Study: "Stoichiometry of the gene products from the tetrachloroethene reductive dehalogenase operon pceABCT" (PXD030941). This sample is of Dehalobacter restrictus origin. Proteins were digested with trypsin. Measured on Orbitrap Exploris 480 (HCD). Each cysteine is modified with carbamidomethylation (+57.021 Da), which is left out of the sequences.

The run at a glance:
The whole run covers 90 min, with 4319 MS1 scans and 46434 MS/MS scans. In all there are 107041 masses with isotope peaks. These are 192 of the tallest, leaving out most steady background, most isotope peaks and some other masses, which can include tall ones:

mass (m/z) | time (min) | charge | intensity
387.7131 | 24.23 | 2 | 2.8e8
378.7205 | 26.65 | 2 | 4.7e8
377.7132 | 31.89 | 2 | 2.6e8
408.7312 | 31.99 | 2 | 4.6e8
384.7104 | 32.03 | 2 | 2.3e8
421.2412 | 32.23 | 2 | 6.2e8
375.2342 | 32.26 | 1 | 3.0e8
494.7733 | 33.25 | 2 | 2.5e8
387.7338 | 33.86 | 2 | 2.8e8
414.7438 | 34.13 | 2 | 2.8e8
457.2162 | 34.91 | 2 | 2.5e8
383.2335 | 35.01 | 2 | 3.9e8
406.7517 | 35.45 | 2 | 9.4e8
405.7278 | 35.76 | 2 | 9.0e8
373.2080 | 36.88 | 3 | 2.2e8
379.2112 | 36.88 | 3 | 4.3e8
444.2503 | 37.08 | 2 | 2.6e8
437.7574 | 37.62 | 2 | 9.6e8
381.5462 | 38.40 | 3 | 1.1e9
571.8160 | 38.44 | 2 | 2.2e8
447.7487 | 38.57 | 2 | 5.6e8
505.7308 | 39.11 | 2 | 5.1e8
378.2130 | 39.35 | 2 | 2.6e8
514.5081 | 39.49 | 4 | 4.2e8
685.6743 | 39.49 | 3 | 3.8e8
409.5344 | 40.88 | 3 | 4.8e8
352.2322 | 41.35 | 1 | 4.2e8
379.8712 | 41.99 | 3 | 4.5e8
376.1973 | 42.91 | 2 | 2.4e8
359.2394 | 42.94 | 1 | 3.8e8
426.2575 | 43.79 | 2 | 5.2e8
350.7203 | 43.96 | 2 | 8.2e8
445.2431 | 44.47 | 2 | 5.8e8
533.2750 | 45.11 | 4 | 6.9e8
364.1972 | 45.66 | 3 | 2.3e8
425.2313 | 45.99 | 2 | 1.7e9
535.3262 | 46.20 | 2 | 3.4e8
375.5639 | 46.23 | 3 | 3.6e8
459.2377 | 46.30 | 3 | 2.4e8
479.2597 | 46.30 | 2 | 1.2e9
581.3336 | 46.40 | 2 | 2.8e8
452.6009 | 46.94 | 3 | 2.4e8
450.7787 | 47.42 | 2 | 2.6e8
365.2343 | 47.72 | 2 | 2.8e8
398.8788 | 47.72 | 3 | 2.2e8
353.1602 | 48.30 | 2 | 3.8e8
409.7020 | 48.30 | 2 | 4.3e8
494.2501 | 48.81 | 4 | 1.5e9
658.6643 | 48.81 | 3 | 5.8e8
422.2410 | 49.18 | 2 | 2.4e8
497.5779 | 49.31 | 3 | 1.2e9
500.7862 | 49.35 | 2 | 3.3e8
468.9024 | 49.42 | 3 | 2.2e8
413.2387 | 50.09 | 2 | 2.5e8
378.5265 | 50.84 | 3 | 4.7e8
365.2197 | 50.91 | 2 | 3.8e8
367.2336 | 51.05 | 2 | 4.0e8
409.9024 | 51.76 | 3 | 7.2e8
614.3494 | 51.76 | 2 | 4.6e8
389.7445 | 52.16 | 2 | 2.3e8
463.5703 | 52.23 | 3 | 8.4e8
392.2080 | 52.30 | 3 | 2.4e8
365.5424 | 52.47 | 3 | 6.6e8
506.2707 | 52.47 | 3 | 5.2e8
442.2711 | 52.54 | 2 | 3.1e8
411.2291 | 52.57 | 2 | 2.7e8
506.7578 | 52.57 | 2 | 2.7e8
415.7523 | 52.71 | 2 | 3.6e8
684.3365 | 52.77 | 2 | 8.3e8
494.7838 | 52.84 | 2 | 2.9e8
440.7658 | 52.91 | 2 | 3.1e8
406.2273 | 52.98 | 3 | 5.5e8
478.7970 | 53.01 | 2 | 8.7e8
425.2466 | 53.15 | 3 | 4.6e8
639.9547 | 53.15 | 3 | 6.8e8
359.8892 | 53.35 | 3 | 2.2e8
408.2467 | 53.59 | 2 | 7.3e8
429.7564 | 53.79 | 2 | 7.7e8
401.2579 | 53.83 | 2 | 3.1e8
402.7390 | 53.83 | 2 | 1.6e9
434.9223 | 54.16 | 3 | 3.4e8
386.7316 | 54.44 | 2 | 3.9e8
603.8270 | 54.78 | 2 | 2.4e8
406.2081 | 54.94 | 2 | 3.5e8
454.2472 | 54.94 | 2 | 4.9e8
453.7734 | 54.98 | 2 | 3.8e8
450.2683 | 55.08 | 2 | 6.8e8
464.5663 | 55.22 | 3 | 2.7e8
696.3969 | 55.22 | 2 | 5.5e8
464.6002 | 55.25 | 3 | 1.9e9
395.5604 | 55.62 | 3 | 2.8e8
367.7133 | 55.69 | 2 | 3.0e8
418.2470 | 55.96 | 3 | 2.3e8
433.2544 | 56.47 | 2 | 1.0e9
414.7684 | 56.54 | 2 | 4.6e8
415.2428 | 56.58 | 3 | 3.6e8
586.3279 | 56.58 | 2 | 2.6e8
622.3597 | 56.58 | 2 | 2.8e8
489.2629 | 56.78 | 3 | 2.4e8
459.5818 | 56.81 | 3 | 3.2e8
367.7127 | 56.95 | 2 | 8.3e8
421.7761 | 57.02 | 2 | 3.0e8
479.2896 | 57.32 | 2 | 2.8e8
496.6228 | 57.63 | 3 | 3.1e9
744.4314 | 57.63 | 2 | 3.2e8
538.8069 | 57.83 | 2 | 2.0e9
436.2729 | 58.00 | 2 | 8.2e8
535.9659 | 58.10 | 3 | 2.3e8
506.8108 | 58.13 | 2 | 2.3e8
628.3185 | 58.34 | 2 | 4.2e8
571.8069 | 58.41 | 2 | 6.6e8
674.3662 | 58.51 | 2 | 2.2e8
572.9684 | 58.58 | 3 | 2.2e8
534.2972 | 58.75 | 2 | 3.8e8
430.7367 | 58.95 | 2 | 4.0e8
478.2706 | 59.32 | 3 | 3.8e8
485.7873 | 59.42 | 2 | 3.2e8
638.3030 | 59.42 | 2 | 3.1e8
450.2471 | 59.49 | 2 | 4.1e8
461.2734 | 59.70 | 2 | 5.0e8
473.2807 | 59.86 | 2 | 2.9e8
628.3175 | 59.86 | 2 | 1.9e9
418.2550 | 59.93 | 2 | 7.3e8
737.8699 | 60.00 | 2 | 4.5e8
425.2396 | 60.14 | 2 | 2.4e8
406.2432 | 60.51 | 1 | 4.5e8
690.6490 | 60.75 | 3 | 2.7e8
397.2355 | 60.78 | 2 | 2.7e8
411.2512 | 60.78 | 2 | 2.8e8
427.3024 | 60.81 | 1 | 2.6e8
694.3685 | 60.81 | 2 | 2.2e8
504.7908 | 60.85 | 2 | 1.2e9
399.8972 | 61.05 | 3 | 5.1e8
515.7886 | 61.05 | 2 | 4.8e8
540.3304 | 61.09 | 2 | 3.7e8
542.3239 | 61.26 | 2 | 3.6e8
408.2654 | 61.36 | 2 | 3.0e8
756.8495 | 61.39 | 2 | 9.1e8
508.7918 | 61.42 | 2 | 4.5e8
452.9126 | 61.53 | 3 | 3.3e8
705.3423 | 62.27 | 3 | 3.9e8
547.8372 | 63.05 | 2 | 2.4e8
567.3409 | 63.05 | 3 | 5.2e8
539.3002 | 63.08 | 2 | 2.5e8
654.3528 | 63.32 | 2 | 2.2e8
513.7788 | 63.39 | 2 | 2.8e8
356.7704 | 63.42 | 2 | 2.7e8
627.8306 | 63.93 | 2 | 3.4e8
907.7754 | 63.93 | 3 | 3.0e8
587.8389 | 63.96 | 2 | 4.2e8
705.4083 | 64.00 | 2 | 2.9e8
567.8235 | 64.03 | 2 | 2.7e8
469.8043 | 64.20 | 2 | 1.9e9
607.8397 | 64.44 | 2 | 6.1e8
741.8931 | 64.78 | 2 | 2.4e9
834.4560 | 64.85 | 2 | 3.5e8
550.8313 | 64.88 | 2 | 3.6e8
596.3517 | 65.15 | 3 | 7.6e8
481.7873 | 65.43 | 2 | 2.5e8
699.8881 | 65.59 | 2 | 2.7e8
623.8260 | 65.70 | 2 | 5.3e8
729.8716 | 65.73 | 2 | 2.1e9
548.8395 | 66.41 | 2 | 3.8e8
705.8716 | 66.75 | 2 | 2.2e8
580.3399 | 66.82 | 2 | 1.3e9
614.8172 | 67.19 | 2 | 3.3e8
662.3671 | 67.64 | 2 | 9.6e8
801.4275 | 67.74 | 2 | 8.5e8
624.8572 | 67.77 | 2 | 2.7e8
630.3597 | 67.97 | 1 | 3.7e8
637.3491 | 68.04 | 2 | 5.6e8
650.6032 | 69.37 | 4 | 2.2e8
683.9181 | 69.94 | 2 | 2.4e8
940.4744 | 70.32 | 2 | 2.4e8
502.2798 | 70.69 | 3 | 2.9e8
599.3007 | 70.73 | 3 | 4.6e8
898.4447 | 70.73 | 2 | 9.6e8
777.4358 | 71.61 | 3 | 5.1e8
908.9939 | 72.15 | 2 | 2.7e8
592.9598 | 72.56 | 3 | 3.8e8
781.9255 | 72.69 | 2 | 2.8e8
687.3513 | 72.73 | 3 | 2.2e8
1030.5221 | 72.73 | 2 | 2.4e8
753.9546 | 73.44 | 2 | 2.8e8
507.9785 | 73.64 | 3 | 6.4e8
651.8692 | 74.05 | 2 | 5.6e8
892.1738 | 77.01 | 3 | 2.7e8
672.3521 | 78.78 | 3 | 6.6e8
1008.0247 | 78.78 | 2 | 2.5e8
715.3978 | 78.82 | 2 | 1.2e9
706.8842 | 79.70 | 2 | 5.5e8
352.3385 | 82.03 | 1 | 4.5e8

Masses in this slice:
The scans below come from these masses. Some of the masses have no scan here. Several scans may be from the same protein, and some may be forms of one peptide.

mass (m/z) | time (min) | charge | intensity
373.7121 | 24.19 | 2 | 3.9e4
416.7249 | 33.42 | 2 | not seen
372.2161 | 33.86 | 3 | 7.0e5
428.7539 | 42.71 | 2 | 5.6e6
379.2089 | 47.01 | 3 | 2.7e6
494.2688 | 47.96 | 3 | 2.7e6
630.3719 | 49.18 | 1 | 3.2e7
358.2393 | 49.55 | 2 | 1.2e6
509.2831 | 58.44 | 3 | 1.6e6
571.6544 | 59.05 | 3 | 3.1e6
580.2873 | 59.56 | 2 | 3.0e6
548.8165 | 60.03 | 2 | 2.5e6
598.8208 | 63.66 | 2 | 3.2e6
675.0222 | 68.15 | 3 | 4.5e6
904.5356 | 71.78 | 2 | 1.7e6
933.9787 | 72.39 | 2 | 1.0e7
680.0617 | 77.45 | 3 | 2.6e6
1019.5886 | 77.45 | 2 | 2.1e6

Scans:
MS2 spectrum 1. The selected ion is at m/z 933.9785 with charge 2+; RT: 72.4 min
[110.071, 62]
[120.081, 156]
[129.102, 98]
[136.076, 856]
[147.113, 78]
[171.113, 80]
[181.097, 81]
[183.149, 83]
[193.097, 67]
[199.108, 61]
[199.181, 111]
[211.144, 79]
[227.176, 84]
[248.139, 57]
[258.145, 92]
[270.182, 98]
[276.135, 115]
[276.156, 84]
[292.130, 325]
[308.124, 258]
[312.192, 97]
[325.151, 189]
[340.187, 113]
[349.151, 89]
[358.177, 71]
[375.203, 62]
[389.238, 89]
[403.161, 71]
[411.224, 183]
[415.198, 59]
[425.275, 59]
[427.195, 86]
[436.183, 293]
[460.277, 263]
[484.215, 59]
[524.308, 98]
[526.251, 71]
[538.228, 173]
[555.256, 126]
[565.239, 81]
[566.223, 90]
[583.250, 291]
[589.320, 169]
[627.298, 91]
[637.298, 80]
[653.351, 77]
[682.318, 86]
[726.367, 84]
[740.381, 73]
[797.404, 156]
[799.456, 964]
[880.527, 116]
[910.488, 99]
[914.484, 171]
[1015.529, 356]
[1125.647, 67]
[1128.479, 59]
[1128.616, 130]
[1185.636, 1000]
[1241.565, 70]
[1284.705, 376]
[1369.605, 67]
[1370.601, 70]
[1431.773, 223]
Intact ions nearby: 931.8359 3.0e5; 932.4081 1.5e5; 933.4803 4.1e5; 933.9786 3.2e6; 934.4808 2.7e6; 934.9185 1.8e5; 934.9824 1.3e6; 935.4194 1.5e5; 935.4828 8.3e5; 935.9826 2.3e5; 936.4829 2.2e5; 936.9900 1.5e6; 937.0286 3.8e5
Rank 1: SGYQFVGLTDPLEAIEK 99%
Source protein: Stage 0 sporulation protein A homolog (GQ588_13725, A0A857DLD9)
Ions assigned: [(1185.636, "y11+"), (799.456, "y7+"), (136.076, "imm(Y)"), (1284.705, "y12+"), (1015.529, "y9+"), (292.130, "int. YQ"), (436.183, "b4+"), (583.250, "b5+"), (460.277, "y4+"), (308.124, "b3+"), (1431.773, "y13+"), (411.224, "int. PLEA"), (914.484, "y8+"), (589.320, "y5+"), (120.081, "imm(F)"), (1128.616, "y10+"), (555.256, "a5+"), (276.135, "int. QF"), (340.187, "int. PLE"), (524.308, "int. PLEAI"), (270.182, "int. VGL"), (129.102, "y1-H2O+"), (258.145, "y2-H2O+"), (566.223, "b5-NH3+"), (389.238, "y3+"), (349.151, "int. GYQ"), (682.318, "b6+"), (276.156, "y2+"), (183.149, "int. PL-CO"), (565.239, "b5-H2O+"), (171.113, "int. GL"), (211.144, "int. PL"), (147.113, "y1+"), (653.351, "int. PLEAIE"), (375.203, "int. QFV"), (248.139, "int. QF-CO")]

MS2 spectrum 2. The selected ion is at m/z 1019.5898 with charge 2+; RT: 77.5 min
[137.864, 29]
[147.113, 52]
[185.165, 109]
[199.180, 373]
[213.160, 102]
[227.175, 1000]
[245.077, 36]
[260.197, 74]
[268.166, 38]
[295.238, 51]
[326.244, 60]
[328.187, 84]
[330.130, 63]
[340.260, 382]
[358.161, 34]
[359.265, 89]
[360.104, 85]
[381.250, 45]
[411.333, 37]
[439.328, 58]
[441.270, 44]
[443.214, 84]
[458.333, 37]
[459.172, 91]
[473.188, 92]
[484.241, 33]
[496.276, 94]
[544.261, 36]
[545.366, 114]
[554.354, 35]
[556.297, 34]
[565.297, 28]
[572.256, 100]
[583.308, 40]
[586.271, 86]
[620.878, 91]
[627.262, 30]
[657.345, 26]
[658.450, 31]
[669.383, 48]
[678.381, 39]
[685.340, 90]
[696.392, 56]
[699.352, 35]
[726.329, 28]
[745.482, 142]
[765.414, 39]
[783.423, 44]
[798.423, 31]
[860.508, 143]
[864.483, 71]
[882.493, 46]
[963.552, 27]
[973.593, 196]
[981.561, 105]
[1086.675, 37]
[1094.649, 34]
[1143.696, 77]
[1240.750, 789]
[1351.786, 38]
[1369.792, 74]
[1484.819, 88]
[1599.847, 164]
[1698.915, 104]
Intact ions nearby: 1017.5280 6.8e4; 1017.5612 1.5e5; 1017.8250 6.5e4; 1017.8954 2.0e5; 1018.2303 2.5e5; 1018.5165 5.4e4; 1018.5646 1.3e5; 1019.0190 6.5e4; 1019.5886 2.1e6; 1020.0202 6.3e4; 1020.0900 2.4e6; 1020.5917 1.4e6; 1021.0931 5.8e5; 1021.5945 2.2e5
Rank 1: ILIVDDEPGIIDSLSVVLK 99%
Source protein: Stage 0 sporulation protein A homolog (GQ588_13725, A0A857DLD9)
Ions assigned: [(227.175, "b2+"), (1240.750, "y12+"), (340.260, "b3+"), (199.180, "a2+"), (973.593, "y9+"), (1599.847, "y15+"), (860.508, "y8+"), (745.482, "y7+"), (545.366, "y5+"), (185.165, "int. IV-CO"), (1698.915, "y16+"), (213.160, "int. IV"), (496.276, "int. PGIID"), (459.172, "int. VDDE"), (620.878, "y12++"), (359.265, "y3+"), (1484.819, "y14+"), (360.104, "int. DDE"), (443.214, "int. IVDD"), (328.187, "int. IVD"), (1143.696, "y11+"), (1369.792, "y13+"), (260.197, "y2+"), (330.130, "int. VDD"), (326.244, "int. LIV"), (439.328, "b4+"), (147.113, "y1+"), (669.383, "b6+"), (381.250, "int. PGII"), (441.270, "int. LIVD"), (583.308, "int. PGIIDS"), (1351.786, "y13-H2O+"), (268.166, "int. PGI"), (458.333, "y4+"), (411.333, "a4+"), (1086.675, "y10+"), (245.077, "int. DE"), (554.354, "b5+"), (798.423, "b7+"), (658.450, "y6+")]

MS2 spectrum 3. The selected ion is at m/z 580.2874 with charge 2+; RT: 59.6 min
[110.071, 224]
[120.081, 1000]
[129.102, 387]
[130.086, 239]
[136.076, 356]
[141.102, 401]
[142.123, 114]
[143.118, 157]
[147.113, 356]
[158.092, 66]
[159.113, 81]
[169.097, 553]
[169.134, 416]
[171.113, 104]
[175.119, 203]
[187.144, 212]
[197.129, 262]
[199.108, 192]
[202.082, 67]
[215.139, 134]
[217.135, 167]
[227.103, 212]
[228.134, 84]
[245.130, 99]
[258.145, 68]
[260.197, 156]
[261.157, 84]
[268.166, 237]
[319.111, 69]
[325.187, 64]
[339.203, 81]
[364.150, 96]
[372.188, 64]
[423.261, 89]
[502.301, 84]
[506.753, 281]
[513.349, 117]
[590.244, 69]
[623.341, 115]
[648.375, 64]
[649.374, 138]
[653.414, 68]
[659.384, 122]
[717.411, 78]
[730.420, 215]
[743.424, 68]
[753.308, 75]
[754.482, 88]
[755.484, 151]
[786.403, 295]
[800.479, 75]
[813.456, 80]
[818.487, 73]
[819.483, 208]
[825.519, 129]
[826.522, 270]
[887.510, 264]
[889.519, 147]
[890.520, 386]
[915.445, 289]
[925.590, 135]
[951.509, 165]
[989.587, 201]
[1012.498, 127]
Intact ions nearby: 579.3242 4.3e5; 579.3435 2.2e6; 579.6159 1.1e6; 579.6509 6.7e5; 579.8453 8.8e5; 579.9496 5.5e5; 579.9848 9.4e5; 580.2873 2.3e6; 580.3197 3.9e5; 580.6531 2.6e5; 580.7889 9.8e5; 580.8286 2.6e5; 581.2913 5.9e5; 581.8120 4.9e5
Rank 1: FPEYAEYLK 99%
Source protein: Selenocysteine-specific elongation factor (selB, A0A857DKB7)
Ions assigned: [(120.081, "imm(F)"), (129.102, "y1-H2O+"), (147.113, "y1+"), (136.076, "imm(Y)"), (786.403, "y6+"), (915.445, "y7+"), (506.753, "y8++"), (130.086, "y1-NH3+"), (217.135, "a2+"), (260.197, "y2+"), (1012.498, "y8+"), (623.341, "y5+"), (245.130, "b2+"), (364.150, "int. EYA"), (423.261, "y3+"), (753.308, "int. PEYAEY"), (590.244, "int. PEYAE")]

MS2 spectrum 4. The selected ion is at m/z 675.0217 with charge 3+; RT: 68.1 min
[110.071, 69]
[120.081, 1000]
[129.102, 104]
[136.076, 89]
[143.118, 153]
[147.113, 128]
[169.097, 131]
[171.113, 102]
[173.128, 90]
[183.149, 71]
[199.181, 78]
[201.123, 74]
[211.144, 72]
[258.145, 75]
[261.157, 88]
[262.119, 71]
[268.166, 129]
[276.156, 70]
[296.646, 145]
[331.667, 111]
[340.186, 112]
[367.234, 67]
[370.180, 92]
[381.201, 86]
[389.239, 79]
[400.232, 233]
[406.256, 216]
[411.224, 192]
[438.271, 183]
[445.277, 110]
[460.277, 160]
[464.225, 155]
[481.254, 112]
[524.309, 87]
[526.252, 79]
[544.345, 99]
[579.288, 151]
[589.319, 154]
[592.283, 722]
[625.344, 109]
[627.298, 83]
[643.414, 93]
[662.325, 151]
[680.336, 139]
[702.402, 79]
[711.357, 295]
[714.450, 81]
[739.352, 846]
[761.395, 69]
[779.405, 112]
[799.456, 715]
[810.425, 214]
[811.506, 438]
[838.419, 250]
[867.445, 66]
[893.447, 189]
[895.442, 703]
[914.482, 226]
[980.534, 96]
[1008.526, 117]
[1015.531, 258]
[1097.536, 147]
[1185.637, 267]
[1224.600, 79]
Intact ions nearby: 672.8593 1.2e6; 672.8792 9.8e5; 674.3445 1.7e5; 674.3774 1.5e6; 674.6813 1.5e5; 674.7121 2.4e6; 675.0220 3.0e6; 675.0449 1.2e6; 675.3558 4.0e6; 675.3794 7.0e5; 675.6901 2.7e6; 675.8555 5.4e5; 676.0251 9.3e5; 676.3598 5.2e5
Compared with scan 1, this peptide measures about 156.10 Da heavier. Shared peaks include that scan's y2+, y3+, y4+, y5+, y7+, y8+, y9+ and y11+. Moved by the same mass: that scan's b3+ to 464.225 (b4+ here), b4+ to 592.283 (b5+ here), b5+ to 739.352 (b6+ here), b6+ to 838.419 (b7+ here).
Rank 1: RSGYQFVGLTDPLEAIEK 99%
Source protein: Stage 0 sporulation protein A homolog (GQ588_13725, A0A857DLD9)
Ions assigned: [(120.081, "imm(F)"), (739.352, "b6+"), (592.283, "b5+"), (799.456, "y7+"), (895.442, "b8+"), (711.357, "a6+"), (1185.637, "y11+"), (1015.531, "y9+"), (838.419, "b7+"), (400.232, "y7++"), (914.482, "y8+"), (810.425, "a7+"), (411.224, "int. PLEA"), (460.277, "y4+"), (464.225, "b4+"), (589.319, "y5+"), (143.118, "int. GL-CO"), (296.646, "b5++"), (147.113, "y1+"), (1008.526, "b9+"), (340.186, "int. PLE"), (129.102, "y1-H2O+"), (171.113, "int. GL"), (980.534, "a9+"), (370.180, "b6++"), (136.076, "imm(Y)"), (524.309, "int. PLEAI"), (702.402, "y6+"), (1224.600, "b11+"), (389.239, "y3+"), (258.145, "y2-H2O+"), (211.144, "int. PL"), (183.149, "int. PL-CO"), (276.156, "y2+"), (867.445, "a8+")]
Probable second peptide in the scan: HVENVTVNFGLPAVVAINK (3+, m/z 674.38): y2+ 261.157, y4+ 445.277, y5+ 544.345, b5+ 579.288, y6+ 643.414, b6+ 680.336, y7+ 714.450, b7+ 779.405, y8+ 811.506, b8+ 893.447, b10+ 1097.536

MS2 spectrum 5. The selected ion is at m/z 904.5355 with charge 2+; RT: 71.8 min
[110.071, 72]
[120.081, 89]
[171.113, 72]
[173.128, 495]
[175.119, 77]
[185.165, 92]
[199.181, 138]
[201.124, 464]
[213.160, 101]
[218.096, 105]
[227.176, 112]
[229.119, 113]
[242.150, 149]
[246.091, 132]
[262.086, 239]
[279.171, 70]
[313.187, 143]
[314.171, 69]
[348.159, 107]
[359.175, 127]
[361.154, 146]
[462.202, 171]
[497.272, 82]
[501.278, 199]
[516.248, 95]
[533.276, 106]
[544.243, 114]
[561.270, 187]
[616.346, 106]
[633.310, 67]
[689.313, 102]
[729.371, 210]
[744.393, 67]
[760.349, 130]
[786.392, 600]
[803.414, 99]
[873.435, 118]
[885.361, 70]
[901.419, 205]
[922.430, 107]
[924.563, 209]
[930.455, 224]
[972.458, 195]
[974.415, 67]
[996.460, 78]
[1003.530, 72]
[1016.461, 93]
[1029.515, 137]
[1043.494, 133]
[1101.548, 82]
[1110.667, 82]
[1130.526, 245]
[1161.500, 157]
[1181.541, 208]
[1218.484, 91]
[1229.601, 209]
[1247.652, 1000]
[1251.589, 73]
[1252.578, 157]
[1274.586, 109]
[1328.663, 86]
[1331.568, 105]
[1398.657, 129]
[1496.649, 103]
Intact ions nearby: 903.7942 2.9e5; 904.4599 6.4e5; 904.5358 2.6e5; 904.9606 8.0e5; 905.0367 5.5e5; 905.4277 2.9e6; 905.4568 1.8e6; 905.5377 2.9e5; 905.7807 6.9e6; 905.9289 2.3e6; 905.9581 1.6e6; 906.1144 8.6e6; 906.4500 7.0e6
Rank 1: not identified

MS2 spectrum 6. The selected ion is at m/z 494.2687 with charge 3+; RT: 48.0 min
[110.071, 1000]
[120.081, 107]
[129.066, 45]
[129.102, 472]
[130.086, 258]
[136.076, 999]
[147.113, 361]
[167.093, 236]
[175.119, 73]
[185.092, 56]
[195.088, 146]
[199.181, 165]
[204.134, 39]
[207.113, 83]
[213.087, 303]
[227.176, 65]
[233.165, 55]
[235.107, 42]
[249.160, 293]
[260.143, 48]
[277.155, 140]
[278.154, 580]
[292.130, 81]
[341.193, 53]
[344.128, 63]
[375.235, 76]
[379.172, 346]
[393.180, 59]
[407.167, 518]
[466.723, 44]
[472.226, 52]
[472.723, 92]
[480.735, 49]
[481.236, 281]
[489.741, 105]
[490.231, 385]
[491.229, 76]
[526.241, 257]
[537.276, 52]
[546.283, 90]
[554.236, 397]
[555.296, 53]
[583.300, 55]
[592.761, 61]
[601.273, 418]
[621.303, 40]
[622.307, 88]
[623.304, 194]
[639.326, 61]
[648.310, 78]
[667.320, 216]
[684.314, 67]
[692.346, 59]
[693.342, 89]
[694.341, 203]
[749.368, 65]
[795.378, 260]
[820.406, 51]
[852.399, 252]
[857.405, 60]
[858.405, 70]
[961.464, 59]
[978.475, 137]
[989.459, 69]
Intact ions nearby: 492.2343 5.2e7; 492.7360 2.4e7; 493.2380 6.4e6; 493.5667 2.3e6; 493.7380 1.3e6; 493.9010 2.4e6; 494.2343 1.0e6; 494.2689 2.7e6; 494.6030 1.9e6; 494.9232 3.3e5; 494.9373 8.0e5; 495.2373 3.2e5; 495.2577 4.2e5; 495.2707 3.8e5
Rank 1: YLIIGTAGHVDHGK 99%
Source protein: Selenocysteine-specific elongation factor (selB, A0A857DKB7)
Ions assigned: [(110.071, "imm(H)"), (136.076, "imm(Y)"), (129.102, "y1-H2O+"), (147.113, "y1+"), (249.160, "a2+"), (130.086, "y1-NH3+"), (277.155, "b2+"), (978.475, "y10+"), (489.741, "y10++"), (546.283, "y11++"), (749.368, "y7+"), (692.346, "y6+"), (341.193, "y3+"), (537.276, "y5-H2O+"), (820.406, "y8+"), (480.735, "y10-H2O++"), (204.134, "y2+")]

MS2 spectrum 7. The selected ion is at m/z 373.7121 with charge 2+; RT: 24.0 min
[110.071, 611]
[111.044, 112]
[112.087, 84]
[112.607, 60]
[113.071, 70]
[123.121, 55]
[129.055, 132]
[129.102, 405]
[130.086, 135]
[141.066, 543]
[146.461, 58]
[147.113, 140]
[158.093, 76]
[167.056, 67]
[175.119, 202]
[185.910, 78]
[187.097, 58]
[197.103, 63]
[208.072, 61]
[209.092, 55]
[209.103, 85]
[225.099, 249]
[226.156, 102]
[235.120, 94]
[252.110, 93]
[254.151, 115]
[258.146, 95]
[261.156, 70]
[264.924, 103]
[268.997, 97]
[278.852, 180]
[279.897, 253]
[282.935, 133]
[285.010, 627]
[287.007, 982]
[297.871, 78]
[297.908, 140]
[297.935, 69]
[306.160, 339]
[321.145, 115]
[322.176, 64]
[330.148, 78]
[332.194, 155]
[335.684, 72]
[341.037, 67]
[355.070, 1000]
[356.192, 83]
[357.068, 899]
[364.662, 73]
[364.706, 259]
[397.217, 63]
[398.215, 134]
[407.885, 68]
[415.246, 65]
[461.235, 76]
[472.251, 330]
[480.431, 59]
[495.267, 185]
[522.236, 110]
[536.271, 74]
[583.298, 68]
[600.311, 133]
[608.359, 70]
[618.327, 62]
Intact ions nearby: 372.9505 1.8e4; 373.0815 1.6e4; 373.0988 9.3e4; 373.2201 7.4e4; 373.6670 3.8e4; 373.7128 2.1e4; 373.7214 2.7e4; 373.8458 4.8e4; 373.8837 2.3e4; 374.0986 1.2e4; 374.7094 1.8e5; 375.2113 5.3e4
Rank 1: no reliable match

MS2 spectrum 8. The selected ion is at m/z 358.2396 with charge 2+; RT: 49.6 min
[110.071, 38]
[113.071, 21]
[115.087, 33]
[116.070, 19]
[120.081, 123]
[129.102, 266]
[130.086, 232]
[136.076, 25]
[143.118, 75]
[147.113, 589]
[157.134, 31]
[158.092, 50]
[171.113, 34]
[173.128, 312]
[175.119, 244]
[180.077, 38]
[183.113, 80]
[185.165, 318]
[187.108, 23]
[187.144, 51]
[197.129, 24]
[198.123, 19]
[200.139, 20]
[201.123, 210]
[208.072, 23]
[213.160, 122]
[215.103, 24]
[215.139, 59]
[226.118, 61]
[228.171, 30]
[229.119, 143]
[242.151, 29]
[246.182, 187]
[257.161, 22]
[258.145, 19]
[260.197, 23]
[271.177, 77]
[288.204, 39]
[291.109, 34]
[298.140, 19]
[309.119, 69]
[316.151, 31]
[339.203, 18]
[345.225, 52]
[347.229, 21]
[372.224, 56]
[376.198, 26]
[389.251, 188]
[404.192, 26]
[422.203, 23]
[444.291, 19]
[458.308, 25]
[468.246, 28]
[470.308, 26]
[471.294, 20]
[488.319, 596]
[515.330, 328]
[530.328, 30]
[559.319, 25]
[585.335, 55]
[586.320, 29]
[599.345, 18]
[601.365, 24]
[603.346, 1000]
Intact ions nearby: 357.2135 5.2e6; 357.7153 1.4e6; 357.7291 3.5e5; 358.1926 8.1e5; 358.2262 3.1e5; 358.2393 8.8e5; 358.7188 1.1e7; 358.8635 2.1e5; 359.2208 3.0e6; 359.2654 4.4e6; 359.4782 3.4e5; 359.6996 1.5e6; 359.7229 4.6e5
Rank 1: no reliable match

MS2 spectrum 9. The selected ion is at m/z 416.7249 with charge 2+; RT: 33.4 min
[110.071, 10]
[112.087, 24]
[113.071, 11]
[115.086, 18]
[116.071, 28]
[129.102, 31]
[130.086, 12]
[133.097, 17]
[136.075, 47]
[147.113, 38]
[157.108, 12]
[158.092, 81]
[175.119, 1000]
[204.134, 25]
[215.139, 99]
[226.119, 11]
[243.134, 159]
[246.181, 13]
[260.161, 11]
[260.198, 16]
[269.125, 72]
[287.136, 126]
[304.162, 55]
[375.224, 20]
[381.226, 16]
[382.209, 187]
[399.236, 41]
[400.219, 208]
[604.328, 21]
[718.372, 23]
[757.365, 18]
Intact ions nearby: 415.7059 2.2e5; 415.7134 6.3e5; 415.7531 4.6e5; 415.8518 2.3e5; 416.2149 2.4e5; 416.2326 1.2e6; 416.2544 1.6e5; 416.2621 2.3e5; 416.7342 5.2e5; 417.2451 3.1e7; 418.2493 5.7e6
Rank 1: no peptide assigned

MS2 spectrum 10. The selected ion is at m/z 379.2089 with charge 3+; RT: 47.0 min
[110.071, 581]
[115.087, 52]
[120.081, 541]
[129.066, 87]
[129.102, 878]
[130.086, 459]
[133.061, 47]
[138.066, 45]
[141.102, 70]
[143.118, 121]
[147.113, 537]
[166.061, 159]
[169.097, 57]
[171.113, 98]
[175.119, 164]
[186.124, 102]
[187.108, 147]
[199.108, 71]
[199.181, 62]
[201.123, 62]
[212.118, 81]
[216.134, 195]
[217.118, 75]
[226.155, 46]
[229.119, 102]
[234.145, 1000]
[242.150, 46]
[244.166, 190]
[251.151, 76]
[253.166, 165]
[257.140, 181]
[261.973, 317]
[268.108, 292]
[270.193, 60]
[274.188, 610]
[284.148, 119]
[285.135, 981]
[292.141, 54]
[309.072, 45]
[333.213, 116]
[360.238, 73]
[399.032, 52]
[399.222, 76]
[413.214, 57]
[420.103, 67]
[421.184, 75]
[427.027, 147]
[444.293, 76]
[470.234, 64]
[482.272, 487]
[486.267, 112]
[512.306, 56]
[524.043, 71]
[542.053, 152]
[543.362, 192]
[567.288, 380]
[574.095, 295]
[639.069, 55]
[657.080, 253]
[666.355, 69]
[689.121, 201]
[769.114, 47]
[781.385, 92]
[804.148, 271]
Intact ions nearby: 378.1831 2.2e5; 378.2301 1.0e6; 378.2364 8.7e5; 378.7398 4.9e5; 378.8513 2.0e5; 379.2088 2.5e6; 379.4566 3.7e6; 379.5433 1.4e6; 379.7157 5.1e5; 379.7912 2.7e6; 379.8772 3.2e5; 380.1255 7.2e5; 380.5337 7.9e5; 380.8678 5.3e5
Rank 1: AGIIDVPGHEK 99%
Source protein: Selenocysteine-specific elongation factor (selB, A0A857DKB7)
Ions assigned: [(129.102, "y1-H2O+"), (110.071, "imm(H)"), (147.113, "y1+"), (130.086, "y1-NH3+"), (567.288, "y5+"), (284.148, "y5++"), (781.385, "y7+"), (129.066, "b2+"), (666.355, "y6+"), (470.234, "y4+"), (413.214, "y3+"), (242.150, "b3+")]

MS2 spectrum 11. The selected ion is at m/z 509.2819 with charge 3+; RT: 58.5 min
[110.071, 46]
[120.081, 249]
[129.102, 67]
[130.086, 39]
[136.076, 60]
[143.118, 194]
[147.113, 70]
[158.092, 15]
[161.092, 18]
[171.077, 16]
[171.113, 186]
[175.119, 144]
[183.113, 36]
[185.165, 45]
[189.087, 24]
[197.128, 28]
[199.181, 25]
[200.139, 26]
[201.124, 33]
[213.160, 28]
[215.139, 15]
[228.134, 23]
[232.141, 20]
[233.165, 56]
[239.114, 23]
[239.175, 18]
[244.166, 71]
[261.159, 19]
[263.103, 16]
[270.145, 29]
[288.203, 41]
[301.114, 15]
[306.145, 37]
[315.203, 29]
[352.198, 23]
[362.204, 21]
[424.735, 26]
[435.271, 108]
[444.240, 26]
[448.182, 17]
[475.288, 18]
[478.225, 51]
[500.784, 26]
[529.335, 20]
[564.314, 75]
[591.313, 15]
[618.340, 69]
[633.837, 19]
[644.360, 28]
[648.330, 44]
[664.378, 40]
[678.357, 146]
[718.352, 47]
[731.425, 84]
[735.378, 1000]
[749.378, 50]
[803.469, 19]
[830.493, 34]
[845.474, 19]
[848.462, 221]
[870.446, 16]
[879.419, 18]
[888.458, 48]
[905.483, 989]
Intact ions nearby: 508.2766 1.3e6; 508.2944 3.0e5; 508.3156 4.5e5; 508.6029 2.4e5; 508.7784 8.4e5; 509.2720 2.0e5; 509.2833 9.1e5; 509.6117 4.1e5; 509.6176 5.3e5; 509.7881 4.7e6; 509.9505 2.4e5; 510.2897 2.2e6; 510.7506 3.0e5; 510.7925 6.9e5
Rank 1: THLIQALTGISTDR 90%
Source protein: Selenocysteine-specific elongation factor (selB, A0A857DKB7)
Ions assigned: [(175.119, "y1+"), (478.225, "y4+"), (749.378, "y7+"), (110.071, "imm(H)"), (648.330, "y6+"), (664.378, "b6+"), (644.360, "y12++"), (239.114, "b2+"), (352.198, "b3+"), (591.313, "y5+"), (158.092, "y1-NH3+")]

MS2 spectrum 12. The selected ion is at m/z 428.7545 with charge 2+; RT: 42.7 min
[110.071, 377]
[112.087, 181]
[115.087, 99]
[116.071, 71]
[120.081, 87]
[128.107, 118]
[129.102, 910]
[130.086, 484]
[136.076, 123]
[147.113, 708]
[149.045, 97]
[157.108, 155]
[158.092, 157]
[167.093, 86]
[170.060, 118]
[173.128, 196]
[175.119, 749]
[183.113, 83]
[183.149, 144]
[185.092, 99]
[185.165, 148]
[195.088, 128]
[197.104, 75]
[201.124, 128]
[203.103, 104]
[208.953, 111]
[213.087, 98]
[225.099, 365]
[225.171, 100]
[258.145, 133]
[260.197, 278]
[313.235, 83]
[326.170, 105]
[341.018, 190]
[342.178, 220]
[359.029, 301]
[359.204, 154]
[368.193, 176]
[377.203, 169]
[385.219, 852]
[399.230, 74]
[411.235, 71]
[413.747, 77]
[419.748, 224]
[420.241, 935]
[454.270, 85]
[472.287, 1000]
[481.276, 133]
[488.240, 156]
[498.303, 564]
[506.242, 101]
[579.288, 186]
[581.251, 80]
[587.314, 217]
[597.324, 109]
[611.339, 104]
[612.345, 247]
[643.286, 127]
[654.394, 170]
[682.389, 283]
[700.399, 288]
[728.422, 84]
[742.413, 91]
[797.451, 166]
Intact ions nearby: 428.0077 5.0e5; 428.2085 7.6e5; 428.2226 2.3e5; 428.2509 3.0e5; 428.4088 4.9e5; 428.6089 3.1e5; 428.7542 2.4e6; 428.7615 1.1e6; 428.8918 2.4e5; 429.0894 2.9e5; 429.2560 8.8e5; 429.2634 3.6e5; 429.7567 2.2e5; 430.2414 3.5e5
Rank 1: RLDLPSR 99%
Source protein: Selenocysteine-specific elongation factor (selB, A0A857DKB7)
Ions assigned: [(472.287, "y4+"), (420.241, "p-NH3++"), (385.219, "b3+"), (175.119, "y1+"), (498.303, "b4+"), (700.399, "y6+"), (682.389, "b6+"), (419.748, "p-H2O++"), (342.178, "y3-NH3+"), (587.314, "y5+"), (112.087, "imm(R-NH3)"), (368.193, "b3-NH3+"), (654.394, "a6+"), (158.092, "y1-NH3+"), (157.108, "y1-H2O+"), (359.204, "y3+"), (481.276, "b4-NH3+"), (326.170, "int. DLP"), (185.092, "int. PS")]

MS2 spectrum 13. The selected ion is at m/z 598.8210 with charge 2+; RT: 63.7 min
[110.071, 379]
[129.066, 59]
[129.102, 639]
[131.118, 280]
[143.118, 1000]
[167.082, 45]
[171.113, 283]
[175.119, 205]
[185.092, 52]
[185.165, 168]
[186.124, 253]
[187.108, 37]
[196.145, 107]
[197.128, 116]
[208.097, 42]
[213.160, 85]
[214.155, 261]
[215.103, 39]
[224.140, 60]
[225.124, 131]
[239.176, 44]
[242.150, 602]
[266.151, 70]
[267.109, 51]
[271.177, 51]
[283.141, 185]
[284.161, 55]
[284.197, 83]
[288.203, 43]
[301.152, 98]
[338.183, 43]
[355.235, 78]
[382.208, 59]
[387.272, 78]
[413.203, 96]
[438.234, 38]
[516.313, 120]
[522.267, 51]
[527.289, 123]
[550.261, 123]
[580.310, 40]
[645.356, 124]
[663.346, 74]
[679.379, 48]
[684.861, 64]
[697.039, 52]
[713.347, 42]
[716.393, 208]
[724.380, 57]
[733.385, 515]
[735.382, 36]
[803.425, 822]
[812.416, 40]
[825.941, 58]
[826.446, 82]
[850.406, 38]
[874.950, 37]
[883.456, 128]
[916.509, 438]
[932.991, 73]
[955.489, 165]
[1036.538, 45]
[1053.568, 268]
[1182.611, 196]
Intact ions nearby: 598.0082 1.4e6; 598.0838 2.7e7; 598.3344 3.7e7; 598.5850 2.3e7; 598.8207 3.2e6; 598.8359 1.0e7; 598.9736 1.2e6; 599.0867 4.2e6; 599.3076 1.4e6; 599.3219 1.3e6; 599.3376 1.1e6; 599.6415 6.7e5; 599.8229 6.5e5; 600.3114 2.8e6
Rank 1: LQFEVLEYR 75%
Ions assigned: [(242.150, "b2+"), (214.155, "a2+"), (175.119, "y1+"), (955.489, "y7+"), (225.124, "b2-NH3+"), (224.140, "b2-H2O+"), (679.379, "y5+"), (338.183, "y2+"), (580.310, "y4+")]
Probable second peptide in the scan: GLLQIVDGKPSVEHLSAEEVLR (4+, m/z 598.08): b2+ 171.113, b3+ 284.197, y2+ 288.203, y3+ 387.272, y4+ 516.313, y5+ 645.356, y6+ 716.393, y7+ 803.425, y8+ 916.509, y9+ 1053.568, y10+ 1182.611

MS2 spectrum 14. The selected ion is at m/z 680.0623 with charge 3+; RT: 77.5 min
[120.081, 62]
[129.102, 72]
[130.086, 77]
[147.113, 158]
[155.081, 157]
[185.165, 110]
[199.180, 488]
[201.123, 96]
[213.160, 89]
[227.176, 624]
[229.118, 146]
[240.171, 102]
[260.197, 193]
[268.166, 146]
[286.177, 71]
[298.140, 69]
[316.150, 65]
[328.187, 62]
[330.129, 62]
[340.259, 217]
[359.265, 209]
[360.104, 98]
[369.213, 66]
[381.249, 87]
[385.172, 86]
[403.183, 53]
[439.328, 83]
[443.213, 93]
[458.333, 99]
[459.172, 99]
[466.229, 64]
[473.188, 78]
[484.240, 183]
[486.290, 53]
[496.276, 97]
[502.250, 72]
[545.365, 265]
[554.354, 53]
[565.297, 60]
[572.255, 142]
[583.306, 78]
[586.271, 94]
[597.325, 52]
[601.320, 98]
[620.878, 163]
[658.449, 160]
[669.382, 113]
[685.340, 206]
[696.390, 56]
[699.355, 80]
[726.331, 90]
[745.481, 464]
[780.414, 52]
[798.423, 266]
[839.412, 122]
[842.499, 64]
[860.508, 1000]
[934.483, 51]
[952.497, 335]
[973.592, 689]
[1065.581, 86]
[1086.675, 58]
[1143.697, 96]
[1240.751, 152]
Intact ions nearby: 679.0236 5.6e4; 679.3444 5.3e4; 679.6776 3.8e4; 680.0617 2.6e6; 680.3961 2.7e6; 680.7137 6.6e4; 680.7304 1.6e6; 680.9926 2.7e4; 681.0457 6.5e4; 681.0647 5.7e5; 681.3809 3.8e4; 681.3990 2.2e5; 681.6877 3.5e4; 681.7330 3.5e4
Same neutral mass as scan 2, in a different charge state and at about the same time. Shared peaks include that scan's y6+, y7+, y8+, y9+, y10+, y11+, y12+ and y12++.
Rank 1: ILIVDDEPGIIDSLSVVLK 99%
Source protein: Stage 0 sporulation protein A homolog (GQ588_13725, A0A857DLD9)
Ions assigned: [(860.508, "y8+"), (973.592, "y9+"), (227.176, "b2+"), (199.180, "a2+"), (745.481, "y7+"), (952.497, "b9+"), (798.423, "b7+"), (545.365, "y5+"), (340.259, "b3+"), (359.265, "y3+"), (260.197, "y2+"), (620.878, "y12++"), (658.449, "y6+"), (147.113, "y1+"), (155.081, "int. PG"), (1240.751, "y12+"), (268.166, "int. PGI"), (229.118, "int. ID"), (669.382, "b6+"), (185.165, "int. IV-CO"), (458.333, "y4+"), (459.172, "int. VDDE"), (360.104, "int. DDE"), (496.276, "int. PGIID"), (1143.697, "y11+"), (201.123, "int. SL"), (443.213, "int. IVDD"), (213.160, "int. IV"), (381.249, "int. PGII"), (1065.581, "b10+"), (439.328, "b4+"), (583.306, "int. PGIIDS"), (130.086, "y1-NH3+"), (129.102, "y1-H2O+"), (286.177, "int. SVV"), (298.140, "int. IDS-H2O"), (316.150, "int. IDS"), (842.499, "y8-H2O+"), (330.129, "int. VDD"), (328.187, "int. IVD"), (1086.675, "y10+"), (554.354, "b5+"), (403.183, "int. DSLS"), (780.414, "b7-H2O+"), (934.483, "b9-H2O+")]

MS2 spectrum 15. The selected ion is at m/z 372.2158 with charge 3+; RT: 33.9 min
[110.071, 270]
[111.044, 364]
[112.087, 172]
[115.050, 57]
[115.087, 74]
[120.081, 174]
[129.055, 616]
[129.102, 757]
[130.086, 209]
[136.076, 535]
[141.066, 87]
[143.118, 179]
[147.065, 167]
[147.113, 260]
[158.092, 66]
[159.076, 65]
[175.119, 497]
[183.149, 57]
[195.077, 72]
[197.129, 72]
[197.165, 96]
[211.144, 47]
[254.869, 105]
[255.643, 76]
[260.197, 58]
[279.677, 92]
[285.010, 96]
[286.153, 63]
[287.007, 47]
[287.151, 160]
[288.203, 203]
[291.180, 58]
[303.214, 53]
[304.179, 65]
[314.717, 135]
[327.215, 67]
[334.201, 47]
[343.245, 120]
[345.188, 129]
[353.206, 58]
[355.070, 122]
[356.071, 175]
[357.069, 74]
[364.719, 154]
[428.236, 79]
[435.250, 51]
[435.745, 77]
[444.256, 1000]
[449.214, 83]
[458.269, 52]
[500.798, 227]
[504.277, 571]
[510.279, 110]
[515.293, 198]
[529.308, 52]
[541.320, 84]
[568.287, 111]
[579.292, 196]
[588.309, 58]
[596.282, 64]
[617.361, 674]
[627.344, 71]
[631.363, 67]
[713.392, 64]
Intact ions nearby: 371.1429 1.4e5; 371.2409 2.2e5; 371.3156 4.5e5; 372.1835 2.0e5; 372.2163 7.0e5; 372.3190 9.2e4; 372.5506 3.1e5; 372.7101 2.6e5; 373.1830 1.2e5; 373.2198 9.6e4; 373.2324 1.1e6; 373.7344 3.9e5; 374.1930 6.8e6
Rank 1: GGIGREELKR 99%
Source protein: Selenocysteine-specific elongation factor (selB, A0A857DKB7)
Ions assigned: [(444.256, "y7++"), (175.119, "y1+"), (500.798, "y8++"), (112.087, "imm(R-NH3)"), (435.745, "y7-NH3++"), (158.092, "y1-NH3+"), (353.206, "y9+++"), (115.050, "b2+"), (303.214, "y2+"), (529.308, "y9++"), (435.250, "y7-H2O++"), (334.201, "y8+++")]

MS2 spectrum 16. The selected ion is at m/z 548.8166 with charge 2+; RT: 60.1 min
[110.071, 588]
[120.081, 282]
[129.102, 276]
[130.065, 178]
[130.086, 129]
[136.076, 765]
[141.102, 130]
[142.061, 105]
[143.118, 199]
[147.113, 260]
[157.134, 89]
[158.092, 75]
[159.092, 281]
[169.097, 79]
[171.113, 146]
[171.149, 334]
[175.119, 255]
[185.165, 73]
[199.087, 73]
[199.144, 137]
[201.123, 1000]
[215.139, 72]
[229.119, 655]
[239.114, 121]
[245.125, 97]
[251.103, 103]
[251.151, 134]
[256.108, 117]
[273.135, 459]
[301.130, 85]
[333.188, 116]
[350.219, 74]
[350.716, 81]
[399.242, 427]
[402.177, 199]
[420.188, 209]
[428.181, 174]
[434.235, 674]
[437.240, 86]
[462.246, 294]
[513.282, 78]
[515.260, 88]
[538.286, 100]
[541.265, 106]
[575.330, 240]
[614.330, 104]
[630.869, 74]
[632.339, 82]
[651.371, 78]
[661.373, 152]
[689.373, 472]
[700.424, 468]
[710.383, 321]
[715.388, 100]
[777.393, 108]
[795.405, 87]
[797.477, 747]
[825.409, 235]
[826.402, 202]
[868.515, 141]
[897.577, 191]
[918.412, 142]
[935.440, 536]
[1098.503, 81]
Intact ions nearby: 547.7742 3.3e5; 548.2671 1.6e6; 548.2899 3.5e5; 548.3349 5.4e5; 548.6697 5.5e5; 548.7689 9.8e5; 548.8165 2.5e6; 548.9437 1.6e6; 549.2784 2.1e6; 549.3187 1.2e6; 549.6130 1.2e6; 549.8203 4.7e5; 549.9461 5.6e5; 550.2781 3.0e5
Rank 1: DLAPPLETIK 90%
Source protein: Stage 0 sporulation protein A homolog (GQ588_13725, A0A857DLD9)
Ions assigned: [(201.123, "a2+"), (797.477, "y7+"), (229.119, "b2+"), (700.424, "y6+"), (399.242, "y7++"), (129.102, "y1-H2O+"), (147.113, "y1+"), (868.515, "y8+"), (130.086, "y1-NH3+"), (538.286, "int. PPLET"), (437.240, "int. PPLE"), (350.716, "y6++"), (651.371, "int. PPLETI")]
Probable second peptide in the scan: RGTFLNMDYITASR (3+, m/z 548.94): y1+ 175.119, y3+ 333.188, y4+ 434.235, b4+ 462.246, b5+ 575.330, b6+ 689.373, y6+ 710.383, y7+ 825.409, b8+ 935.440, b9+ 1098.503

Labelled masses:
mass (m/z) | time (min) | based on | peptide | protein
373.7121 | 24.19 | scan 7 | unassigned | -
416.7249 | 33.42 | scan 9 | unassigned | -
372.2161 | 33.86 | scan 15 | GGIGREELKR | selB
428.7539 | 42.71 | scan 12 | RLDLPSR | selB
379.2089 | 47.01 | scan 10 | AGIIDVPGHEK | selB
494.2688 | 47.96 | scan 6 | YLIIGTAGHVDHGK | selB
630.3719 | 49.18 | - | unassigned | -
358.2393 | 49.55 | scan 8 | unassigned | -
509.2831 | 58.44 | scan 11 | THLIQALTGISTDR | selB
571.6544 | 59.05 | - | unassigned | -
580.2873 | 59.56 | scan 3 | FPEYAEYLK | selB
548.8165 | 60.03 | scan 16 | DLAPPLETIK | Stage 0 sporulation protein A homolog (A0A857DLD9)
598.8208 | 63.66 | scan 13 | LQFEVLEYR (uncertain) | -
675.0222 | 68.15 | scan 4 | RSGYQFVGLTDPLEAIEK | Stage 0 sporulation protein A homolog (A0A857DLD9)
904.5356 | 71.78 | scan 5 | unassigned | -
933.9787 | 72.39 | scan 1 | SGYQFVGLTDPLEAIEK | Stage 0 sporulation protein A homolog (A0A857DLD9)
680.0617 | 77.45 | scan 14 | ILIVDDEPGIIDSLSVVLK | Stage 0 sporulation protein A homolog (A0A857DLD9)
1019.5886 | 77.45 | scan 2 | ILIVDDEPGIIDSLSVVLK | Stage 0 sporulation protein A homolog (A0A857DLD9)

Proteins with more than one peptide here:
- Scans 1, 2, 4, 14 and 16: 4 peptides of Stage 0 sporulation protein A homolog (GQ588_13725, A0A857DLD9). These scans cover residues 14-50 and 94-103 of its 500 residues.
- Scans 3, 6, 10, 11, 12 and 15: 6 peptides of Selenocysteine-specific elongation factor (selB, A0A857DKB7). These scans cover residues 4-31, 57-67, 176-182, 461-470 and 548-556 of its 637 residues.